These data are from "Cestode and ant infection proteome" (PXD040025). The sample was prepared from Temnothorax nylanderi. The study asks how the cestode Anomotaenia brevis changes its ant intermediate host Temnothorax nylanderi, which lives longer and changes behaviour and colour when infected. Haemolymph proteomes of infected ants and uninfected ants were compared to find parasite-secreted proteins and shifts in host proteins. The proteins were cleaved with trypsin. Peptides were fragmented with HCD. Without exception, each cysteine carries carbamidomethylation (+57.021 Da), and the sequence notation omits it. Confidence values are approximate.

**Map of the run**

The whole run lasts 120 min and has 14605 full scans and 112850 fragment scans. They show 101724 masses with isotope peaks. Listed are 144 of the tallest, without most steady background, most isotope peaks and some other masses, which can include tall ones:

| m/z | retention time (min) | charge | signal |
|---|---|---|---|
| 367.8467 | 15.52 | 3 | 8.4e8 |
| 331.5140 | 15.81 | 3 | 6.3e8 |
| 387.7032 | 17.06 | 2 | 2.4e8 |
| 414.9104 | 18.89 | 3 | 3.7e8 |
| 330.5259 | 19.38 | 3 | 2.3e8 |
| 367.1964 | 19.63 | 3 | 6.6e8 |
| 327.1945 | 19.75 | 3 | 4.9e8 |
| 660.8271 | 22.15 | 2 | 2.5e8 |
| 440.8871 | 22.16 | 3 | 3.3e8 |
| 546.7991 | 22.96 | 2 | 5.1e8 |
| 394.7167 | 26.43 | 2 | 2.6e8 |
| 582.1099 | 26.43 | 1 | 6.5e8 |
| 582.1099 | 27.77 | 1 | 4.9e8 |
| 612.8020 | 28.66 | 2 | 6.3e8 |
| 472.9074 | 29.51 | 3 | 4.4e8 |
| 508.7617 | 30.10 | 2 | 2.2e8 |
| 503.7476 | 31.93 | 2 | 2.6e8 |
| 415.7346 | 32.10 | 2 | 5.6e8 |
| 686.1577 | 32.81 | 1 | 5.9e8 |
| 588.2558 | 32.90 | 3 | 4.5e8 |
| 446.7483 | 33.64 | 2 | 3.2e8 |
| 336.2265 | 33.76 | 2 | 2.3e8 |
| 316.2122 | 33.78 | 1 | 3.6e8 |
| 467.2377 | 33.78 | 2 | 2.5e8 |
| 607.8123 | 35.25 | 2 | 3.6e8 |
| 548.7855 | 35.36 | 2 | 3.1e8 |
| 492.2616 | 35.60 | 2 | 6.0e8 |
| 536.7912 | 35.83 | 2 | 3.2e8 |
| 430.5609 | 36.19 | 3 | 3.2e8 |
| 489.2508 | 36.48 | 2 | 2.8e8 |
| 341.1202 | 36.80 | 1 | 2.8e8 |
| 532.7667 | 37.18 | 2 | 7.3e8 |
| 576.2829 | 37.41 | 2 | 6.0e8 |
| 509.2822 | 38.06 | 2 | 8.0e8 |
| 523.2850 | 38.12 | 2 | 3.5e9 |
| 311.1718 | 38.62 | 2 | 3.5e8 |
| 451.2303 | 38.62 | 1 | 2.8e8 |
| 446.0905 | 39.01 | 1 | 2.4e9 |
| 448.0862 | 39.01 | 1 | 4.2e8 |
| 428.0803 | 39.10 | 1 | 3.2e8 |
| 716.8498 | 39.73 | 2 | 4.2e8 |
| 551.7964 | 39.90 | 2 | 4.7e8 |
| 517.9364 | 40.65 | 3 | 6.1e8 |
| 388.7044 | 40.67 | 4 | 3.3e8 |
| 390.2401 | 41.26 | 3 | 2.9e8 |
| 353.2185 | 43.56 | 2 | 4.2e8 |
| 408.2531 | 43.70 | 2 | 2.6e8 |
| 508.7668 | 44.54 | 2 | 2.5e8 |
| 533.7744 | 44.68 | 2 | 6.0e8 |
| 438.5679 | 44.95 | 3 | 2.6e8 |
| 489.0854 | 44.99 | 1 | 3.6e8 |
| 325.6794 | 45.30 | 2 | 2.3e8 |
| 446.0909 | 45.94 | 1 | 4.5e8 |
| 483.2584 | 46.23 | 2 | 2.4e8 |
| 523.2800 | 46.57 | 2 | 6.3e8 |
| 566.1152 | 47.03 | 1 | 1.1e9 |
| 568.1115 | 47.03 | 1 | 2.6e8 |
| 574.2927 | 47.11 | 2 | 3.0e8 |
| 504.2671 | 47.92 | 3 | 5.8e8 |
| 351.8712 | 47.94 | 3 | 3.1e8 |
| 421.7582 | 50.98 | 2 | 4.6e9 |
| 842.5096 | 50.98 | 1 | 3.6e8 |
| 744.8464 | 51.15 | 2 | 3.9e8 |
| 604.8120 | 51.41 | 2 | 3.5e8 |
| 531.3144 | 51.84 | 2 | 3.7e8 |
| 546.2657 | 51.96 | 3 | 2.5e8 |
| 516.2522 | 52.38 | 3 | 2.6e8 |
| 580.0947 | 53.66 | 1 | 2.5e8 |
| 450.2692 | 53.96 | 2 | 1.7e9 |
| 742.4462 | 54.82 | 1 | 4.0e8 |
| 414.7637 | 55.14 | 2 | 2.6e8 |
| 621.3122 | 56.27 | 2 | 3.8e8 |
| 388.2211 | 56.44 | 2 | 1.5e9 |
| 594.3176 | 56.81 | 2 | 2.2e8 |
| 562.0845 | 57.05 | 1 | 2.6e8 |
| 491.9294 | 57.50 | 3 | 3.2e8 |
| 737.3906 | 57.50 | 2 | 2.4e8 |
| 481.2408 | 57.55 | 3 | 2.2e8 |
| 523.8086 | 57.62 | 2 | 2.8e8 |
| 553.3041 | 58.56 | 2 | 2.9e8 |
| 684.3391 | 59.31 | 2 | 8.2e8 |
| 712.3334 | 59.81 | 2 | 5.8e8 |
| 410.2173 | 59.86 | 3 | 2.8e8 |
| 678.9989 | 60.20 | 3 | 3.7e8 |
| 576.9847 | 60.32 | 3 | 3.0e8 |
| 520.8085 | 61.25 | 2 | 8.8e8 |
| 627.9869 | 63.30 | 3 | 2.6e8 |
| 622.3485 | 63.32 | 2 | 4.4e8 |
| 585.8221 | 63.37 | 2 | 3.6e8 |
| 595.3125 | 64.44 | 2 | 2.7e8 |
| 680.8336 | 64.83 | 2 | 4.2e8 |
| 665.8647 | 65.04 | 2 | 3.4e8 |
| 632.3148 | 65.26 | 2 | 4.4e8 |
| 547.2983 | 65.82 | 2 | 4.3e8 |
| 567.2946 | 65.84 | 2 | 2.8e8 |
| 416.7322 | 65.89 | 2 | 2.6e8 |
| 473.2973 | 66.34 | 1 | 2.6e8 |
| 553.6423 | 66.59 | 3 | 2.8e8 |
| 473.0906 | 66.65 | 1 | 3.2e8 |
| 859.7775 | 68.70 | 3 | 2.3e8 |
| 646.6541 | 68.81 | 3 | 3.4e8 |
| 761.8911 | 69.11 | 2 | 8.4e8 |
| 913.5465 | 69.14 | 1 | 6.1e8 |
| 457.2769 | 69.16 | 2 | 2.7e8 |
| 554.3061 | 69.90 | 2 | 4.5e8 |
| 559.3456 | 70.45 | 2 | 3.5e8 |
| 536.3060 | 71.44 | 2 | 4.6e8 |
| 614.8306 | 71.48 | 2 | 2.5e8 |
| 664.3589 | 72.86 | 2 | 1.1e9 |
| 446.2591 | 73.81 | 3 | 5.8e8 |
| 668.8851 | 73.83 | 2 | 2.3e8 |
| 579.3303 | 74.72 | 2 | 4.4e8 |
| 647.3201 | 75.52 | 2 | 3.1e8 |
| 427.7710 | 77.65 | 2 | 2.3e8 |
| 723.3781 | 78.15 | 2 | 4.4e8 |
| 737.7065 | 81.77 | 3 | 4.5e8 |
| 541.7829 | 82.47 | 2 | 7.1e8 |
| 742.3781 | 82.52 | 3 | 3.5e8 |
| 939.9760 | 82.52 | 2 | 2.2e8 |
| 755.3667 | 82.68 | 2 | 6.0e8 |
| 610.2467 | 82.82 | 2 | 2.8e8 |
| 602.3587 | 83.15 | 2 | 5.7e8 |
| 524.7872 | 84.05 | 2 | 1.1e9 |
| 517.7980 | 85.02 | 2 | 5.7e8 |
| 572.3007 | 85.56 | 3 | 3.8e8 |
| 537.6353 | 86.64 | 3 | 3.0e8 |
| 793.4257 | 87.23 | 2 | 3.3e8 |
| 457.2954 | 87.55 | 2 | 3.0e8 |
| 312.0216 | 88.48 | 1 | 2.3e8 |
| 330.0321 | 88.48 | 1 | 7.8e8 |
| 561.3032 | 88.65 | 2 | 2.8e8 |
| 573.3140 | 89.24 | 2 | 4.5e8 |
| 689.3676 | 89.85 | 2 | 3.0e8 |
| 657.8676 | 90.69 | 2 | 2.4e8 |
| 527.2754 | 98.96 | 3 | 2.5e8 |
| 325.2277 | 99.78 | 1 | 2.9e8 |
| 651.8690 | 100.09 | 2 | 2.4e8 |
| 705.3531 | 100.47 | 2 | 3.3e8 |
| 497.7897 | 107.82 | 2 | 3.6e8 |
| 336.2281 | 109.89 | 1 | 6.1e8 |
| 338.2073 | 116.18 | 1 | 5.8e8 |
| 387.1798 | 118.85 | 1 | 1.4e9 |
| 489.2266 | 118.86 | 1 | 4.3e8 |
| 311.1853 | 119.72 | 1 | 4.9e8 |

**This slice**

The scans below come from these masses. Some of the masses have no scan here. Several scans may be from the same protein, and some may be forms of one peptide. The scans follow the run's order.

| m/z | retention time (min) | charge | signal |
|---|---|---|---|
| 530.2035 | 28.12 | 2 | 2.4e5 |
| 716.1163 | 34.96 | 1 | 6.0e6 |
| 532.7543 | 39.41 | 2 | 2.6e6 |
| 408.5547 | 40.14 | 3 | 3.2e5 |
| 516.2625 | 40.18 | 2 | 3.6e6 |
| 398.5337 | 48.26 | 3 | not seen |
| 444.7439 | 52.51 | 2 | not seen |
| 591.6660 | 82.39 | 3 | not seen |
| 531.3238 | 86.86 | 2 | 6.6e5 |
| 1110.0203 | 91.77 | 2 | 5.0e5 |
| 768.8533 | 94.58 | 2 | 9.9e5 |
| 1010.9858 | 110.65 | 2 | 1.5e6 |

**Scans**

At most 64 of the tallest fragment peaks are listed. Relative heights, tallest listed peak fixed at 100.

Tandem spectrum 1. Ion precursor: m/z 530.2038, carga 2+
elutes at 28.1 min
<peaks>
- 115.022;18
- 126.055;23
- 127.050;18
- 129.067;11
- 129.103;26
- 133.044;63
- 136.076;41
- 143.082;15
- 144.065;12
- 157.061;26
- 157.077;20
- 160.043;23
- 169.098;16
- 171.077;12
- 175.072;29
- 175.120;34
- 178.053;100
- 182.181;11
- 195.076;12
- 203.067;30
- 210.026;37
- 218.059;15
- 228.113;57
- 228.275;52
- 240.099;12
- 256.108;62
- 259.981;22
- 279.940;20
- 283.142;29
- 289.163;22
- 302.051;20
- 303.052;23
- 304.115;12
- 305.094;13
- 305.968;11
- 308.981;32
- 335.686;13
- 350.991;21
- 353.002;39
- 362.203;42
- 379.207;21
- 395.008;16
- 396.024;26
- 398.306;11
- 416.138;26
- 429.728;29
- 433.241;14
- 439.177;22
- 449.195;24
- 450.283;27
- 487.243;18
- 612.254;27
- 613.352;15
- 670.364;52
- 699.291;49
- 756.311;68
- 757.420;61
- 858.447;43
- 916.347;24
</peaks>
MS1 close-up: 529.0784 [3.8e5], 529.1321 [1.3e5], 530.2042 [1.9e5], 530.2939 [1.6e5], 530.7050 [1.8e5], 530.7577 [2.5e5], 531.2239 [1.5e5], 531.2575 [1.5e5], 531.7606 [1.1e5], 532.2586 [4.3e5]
Putative IDs:
1. (ac)-TCGSYCGGR: almost certain, 99%
Ion assignments: 133.044 immonium C(cam), 136.076 immonium Y, 144.065 b_1, 175.120 y_1, 289.163 y_3, 449.195 y_4, 612.254 y_5, 699.291 y_6, 756.311 y_7, 916.347 y_8

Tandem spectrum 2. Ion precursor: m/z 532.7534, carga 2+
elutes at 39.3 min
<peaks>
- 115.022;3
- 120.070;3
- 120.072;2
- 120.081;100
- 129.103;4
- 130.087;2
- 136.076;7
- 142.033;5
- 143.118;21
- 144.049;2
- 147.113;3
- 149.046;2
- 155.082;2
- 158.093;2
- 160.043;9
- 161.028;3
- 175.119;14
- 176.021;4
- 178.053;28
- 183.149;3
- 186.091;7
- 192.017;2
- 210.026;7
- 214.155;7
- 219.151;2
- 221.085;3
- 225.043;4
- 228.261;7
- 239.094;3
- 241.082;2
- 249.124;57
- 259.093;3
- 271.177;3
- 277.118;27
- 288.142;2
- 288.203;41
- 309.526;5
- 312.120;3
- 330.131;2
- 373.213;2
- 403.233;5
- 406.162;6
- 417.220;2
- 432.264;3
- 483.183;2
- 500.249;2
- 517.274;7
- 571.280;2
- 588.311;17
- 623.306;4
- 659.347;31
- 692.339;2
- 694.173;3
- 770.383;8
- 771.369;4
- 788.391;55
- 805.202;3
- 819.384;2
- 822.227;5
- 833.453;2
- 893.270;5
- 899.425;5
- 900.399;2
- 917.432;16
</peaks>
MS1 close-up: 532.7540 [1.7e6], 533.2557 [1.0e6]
Putative IDs:
1. FEEAANDLR: almost certain, 99%
Source protein: STI1 domain-containing protein (LOC112452499, A0A6J1PG25, Temnothorax curvispinosus)
Ion assignments: 120.081 immonium F, 158.093 y_1-NH3, 175.119 y_1, 241.082 internal-EE-H2O, 249.124 a_2, 259.093 internal-EE, 271.177 y_2-NH3, 277.118 b_2, 288.203 y_2, 312.120 internal-EEA-H2O, 330.131 internal-EEA, 403.233 y_3, 406.162 b_3, 500.249 y_4-NH3, 517.274 y_4, 571.280 y_5-NH3, 588.311 y_5, 659.347 y_6, 770.383 y_7-H2O, 771.369 y_7-NH3, 788.391 y_7, 899.425 y_8-H2O, 900.399 y_8-NH3, 917.432 y_8

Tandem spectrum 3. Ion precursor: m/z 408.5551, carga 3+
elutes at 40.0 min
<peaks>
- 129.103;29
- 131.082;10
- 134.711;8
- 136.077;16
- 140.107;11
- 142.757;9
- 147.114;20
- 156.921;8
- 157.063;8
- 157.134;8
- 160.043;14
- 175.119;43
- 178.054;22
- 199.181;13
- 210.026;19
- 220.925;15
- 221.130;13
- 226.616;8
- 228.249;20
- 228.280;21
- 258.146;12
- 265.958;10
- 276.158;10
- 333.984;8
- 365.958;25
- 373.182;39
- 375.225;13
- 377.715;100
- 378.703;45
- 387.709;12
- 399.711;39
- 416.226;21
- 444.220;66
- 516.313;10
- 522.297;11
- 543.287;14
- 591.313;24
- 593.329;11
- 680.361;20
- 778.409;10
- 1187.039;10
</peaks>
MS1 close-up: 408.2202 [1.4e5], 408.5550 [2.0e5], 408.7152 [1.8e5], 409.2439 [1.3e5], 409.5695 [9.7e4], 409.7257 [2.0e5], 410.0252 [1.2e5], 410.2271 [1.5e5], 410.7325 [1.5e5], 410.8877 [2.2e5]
Putative IDs:
1. RSEAVSAFVEK selected as M+1: almost certain, 99%
Source protein: STI1 domain-containing protein (LOC112452499, A0A6J1PG25, Temnothorax curvispinosus)
Ion assignments: 129.103 y_1-H2O, 147.114 y_1, 258.146 y_2-H2O, 276.158 y_2, 373.182 b_3, 375.225 y_3, 416.226 a_4, 444.220 b_4, 522.297 y_4, 543.287 b_5, 593.329 y_5, 680.361 y_6

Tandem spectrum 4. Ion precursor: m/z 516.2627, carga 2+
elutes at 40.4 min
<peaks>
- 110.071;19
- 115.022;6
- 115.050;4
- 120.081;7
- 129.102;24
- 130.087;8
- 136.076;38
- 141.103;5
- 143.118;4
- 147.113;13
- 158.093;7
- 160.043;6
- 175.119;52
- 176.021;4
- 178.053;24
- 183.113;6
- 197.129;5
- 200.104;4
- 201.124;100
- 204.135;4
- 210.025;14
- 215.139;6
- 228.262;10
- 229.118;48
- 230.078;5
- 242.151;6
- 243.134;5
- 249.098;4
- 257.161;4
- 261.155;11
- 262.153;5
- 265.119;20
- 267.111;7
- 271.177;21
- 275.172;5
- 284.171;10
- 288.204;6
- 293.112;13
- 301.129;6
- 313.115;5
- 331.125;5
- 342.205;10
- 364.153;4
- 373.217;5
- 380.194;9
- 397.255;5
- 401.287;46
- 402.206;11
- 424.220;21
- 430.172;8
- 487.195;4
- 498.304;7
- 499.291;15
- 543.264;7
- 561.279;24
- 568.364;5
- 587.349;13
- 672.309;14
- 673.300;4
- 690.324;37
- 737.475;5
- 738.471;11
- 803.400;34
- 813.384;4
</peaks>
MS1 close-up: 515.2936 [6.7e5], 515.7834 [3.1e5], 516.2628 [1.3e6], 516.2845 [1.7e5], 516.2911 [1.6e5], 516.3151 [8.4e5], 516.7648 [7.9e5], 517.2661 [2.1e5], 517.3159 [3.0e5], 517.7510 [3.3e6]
Putative IDs:
1. DLIEHYGGK: almost certain, 99%
Source protein: STI1 domain-containing protein (LOC112452499, A0A6J1PG25, Temnothorax curvispinosus)
Ion assignments: 110.071 immonium H, 115.050 internal-GG, 129.102 y_1-H2O, 130.087 y_1-NH3, 136.076 immonium Y, 147.113 y_1, 201.124 a_2, 204.135 y_2, 215.139 internal-IE-CO, 229.118 b_2, 243.134 internal-IE, 249.098 internal-EH-H2O, 261.155 y_3, 267.111 internal-EH, 301.129 internal-HY, 342.205 b_3, 380.194 internal-IEH, 402.206 y_7²⁺, 424.220 y_4, 430.172 internal-EHY, 487.195 internal-EHYG, 561.279 y_5, 672.309 y_6-H2O, 673.300 y_6-NH3, 690.324 y_6, 803.400 y_7

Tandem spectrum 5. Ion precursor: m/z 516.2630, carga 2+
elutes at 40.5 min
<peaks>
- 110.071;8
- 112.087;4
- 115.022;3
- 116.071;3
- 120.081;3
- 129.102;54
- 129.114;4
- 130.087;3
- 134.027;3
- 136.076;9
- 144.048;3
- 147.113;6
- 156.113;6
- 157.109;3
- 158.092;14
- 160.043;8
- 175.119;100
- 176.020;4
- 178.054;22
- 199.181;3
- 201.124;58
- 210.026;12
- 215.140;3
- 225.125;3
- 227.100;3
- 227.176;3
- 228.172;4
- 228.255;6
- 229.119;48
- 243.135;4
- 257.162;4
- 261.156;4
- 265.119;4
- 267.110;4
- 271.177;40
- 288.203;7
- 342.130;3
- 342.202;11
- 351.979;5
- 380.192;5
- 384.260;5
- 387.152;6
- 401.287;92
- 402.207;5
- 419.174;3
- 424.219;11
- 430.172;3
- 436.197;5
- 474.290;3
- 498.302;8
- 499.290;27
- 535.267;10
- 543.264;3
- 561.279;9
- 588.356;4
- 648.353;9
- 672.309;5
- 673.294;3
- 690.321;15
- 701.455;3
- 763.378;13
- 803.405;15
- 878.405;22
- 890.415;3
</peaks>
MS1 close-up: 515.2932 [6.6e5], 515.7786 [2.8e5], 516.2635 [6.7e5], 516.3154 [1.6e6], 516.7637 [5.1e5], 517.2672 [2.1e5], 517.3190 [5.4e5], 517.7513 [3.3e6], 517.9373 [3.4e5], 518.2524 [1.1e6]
The same precursor as scan 4 and at about the same time. Shared peaks include that scan's b_3, y_1, y_3, y_4, y_5, y_6, y_7 and y_7²⁺.
Putative IDs:
1. DLIEHYGGK: almost certain, 99%
Source protein: STI1 domain-containing protein (LOC112452499, A0A6J1PG25, Temnothorax curvispinosus)
Ion assignments: 110.071 immonium H, 129.102 y_1-H2O, 130.087 y_1-NH3, 136.076 immonium Y, 147.113 y_1, 201.124 a_2, 229.119 b_2, 261.156 y_3, 342.202 b_3, 380.192 internal-IEH, 402.207 y_7²⁺, 424.219 y_4, 430.172 internal-EHY, 561.279 y_5, 672.309 y_6-H2O, 673.294 y_6-NH3, 690.321 y_6, 803.405 y_7

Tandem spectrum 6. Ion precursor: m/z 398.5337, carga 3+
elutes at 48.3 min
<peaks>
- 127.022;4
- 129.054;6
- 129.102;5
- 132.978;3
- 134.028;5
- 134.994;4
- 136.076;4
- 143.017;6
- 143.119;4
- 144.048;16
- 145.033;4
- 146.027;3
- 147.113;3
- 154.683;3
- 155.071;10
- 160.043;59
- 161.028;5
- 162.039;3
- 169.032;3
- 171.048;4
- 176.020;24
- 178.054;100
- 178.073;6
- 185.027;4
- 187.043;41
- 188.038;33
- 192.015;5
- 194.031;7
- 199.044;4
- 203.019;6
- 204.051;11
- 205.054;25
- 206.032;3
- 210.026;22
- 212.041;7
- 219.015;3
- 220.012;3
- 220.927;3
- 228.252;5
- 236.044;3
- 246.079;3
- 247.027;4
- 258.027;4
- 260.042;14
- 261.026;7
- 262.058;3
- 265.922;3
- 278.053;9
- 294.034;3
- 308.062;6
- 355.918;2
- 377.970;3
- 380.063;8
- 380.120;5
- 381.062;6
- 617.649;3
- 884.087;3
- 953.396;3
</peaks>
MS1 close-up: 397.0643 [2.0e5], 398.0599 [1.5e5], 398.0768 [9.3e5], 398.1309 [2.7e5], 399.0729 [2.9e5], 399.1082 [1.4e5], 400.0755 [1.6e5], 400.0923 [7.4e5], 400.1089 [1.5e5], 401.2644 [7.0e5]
Putative IDs: unidentified

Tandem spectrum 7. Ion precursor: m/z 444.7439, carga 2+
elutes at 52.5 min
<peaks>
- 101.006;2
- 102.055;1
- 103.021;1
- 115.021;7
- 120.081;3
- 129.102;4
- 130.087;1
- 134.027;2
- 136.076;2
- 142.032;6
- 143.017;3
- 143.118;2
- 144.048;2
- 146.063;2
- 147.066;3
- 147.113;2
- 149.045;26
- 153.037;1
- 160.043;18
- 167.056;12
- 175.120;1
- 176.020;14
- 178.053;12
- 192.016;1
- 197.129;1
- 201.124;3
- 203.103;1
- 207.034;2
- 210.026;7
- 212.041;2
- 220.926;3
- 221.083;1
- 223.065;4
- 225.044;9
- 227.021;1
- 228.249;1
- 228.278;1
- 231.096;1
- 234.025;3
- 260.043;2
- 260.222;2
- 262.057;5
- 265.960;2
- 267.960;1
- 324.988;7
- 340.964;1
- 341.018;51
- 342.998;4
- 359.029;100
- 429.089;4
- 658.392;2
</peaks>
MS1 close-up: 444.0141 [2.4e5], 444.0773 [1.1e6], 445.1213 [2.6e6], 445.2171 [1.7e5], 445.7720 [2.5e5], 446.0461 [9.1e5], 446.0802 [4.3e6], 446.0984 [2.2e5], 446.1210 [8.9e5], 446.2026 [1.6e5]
Putative IDs: unidentified

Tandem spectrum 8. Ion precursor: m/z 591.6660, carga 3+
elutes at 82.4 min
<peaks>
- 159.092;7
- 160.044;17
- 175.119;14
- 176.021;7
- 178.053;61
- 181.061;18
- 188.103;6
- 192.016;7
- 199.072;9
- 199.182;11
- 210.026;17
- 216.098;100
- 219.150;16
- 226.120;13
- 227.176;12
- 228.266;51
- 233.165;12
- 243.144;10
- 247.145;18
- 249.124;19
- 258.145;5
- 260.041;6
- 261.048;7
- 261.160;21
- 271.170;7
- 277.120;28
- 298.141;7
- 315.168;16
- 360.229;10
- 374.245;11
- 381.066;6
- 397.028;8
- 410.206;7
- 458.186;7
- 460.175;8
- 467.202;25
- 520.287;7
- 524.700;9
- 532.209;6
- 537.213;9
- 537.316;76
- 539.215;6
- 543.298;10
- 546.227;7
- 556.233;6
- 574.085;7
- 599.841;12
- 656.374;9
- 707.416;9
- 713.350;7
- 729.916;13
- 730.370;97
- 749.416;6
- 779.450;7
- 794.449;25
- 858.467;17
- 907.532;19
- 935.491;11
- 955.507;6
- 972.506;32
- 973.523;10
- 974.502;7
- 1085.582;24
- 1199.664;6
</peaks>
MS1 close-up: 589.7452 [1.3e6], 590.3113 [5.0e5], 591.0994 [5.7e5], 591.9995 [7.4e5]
Putative IDs:
1. SQVFLLLNKPNACIR: almost certain, 99%
Source protein: STI1 domain-containing protein (LOC112452499, A0A6J1PG25, Temnothorax curvispinosus)
Ion assignments: 175.119 y_1, 188.103 a_2, 199.072 b_2-NH3, 216.098 b_2, 298.141 b_3-NH3, 315.168 b_3, 360.229 internal-VFL, 374.245 internal-FLL, 543.298 y_9²⁺, 599.841 y_10²⁺, 729.916 y_12²⁺, 730.370 y_6, 779.450 y_13²⁺, 858.467 y_7, 972.506 y_8, 1085.582 y_9

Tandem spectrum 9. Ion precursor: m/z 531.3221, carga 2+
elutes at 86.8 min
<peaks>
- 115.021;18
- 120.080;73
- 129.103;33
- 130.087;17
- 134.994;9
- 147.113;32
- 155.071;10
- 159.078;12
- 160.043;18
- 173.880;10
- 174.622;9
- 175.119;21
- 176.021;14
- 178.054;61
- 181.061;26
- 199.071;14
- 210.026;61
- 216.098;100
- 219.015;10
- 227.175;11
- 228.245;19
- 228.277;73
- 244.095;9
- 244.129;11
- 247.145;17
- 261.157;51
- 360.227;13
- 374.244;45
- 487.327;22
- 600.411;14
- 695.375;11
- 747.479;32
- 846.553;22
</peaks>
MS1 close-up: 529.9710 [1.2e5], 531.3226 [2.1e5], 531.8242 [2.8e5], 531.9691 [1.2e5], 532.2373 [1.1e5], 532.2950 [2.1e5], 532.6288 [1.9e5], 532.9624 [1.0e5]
Compared with scan 8, this peptide measures about 711.35 Da lighter. Recurring here: scan 8's b_2. Moved by the same mass: scan 8's y_8 to 261.157 (y_2 here), y_9 to 374.244 (y_3 here).
Putative IDs:
1. SQVFLLLNK: almost certain, 99%
Source protein: STI1 domain-containing protein (LOC112452499, A0A6J1PG25, Temnothorax curvispinosus)
Ion assignments: 120.080 immonium F, 129.103 y_1-H2O, 130.087 y_1-NH3, 147.113 y_1, 199.071 b_2-NH3, 216.098 b_2, 227.175 internal-LL, 244.129 y_2-NH3, 247.145 internal-VF, 261.157 y_2, 360.227 internal-VFL, 374.244 y_3, 487.327 y_4, 600.411 y_5, 747.479 y_6, 846.553 y_7

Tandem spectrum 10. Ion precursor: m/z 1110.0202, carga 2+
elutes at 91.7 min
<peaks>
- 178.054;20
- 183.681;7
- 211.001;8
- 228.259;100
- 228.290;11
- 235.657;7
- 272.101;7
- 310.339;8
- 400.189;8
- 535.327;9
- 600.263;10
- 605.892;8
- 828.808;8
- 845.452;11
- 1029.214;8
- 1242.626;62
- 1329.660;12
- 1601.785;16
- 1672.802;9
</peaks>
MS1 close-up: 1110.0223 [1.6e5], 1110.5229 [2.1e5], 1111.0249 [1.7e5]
Putative IDs:
1. TSQTEAGNTSPGAGDFYQFLK: highly likely, 90%
Source protein: STI1 domain-containing protein (LOC112452499, A0A6J1PG25, Temnothorax curvispinosus)
Ion assignments: 400.189 b_4-H2O, 535.327 y_4, 600.263 b_6-H2O, 845.452 y_6, 1242.626 y_11, 1329.660 y_12, 1601.785 y_15, 1672.802 y_16

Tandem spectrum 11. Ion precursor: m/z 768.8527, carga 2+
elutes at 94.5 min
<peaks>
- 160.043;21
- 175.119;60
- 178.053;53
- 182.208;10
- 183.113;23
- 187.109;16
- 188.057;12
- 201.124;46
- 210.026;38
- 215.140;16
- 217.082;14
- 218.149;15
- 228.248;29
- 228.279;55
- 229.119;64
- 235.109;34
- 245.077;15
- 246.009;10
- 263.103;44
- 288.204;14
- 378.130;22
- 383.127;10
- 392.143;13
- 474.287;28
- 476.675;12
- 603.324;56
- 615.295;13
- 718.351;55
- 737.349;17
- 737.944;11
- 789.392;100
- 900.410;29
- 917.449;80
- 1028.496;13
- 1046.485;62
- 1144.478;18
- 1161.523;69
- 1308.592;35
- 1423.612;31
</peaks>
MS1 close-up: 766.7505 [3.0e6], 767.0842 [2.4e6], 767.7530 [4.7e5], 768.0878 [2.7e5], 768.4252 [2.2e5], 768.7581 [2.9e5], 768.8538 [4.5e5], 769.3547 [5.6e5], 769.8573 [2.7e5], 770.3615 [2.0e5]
Putative IDs:
1. LDFDEQADEWLR: almost certain, 99%
Source protein: STI1 domain-containing protein (LOC112452499, A0A6J1PG25, Temnothorax curvispinosus)
Ion assignments: 175.119 y_1, 201.124 a_2, 217.082 internal-DE-CO, 229.119 b_2, 235.109 internal-DF-CO, 245.077 internal-DE, 263.103 internal-DF, 288.204 y_2, 378.130 internal-DFD, 474.287 y_3, 603.324 y_4, 718.351 y_5, 789.392 y_6, 900.410 y_7-NH3, 917.449 y_7, 1028.496 y_8-H2O, 1046.485 y_8, 1144.478 y_9-NH3, 1161.523 y_9, 1308.592 y_10, 1423.612 y_11

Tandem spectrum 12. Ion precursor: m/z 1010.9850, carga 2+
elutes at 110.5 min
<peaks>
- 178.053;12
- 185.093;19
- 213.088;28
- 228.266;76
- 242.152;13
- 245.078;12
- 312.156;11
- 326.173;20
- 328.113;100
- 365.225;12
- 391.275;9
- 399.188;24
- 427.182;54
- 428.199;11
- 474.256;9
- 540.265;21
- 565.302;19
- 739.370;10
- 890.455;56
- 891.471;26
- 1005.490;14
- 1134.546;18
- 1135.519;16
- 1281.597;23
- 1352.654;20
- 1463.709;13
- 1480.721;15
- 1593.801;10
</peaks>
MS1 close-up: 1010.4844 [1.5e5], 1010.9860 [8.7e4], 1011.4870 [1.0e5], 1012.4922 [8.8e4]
Putative IDs:
1. DPDVLQAFEDPEVAEAFK selected as M+1: almost certain, 99%
Source protein: STI1 domain-containing protein (LOC112452499, A0A6J1PG25, Temnothorax curvispinosus)
Ion assignments: 185.093 a_2, 213.088 b_2, 242.152 internal-LQ, 245.078 internal-ED, 312.156 internal-PDV, 326.173 internal-PEV, 328.113 b_3, 365.225 y_3, 399.188 a_4, 427.182 b_4, 540.265 b_5, 565.302 y_5, 739.370 b_7, 890.455 y_8, 1005.490 y_9, 1134.546 y_10, 1281.597 y_11, 1352.654 y_12, 1480.721 y_13, 1593.801 y_14

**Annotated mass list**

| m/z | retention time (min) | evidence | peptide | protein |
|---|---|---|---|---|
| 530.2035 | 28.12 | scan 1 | (ac)-TCGSYCGGR | - |
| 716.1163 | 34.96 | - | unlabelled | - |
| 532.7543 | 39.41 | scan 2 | FEEAANDLR | STI1 domain-containing protein (A0A6J1PG25) |
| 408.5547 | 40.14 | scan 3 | RSEAVSAFVEK selected as M+1 | STI1 domain-containing protein (A0A6J1PG25) |
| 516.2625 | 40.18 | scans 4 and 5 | DLIEHYGGK | STI1 domain-containing protein (A0A6J1PG25) |
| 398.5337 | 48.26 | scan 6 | unlabelled | - |
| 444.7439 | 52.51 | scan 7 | unlabelled | - |
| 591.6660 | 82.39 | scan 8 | SQVFLLLNKPNACIR | STI1 domain-containing protein (A0A6J1PG25) |
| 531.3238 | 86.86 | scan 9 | SQVFLLLNK | STI1 domain-containing protein (A0A6J1PG25) |
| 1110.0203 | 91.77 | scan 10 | TSQTEAGNTSPGAGDFYQFLK | STI1 domain-containing protein (A0A6J1PG25) |
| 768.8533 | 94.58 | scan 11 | LDFDEQADEWLR | STI1 domain-containing protein (A0A6J1PG25) |
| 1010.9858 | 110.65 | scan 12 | DPDVLQAFEDPEVAEAFK selected as M+1 | STI1 domain-containing protein (A0A6J1PG25) |

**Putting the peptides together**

- Scans 2, 3, 4, 5, 8, 9, 10, 11 and 12: 8 peptides of STI1 domain-containing protein (LOC112452499, A0A6J1PG25, Temnothorax curvispinosus). These scans cover residues 36-44, 120-130, 157-171, 200-208, 213-224 and 272-310 of its 381 residues.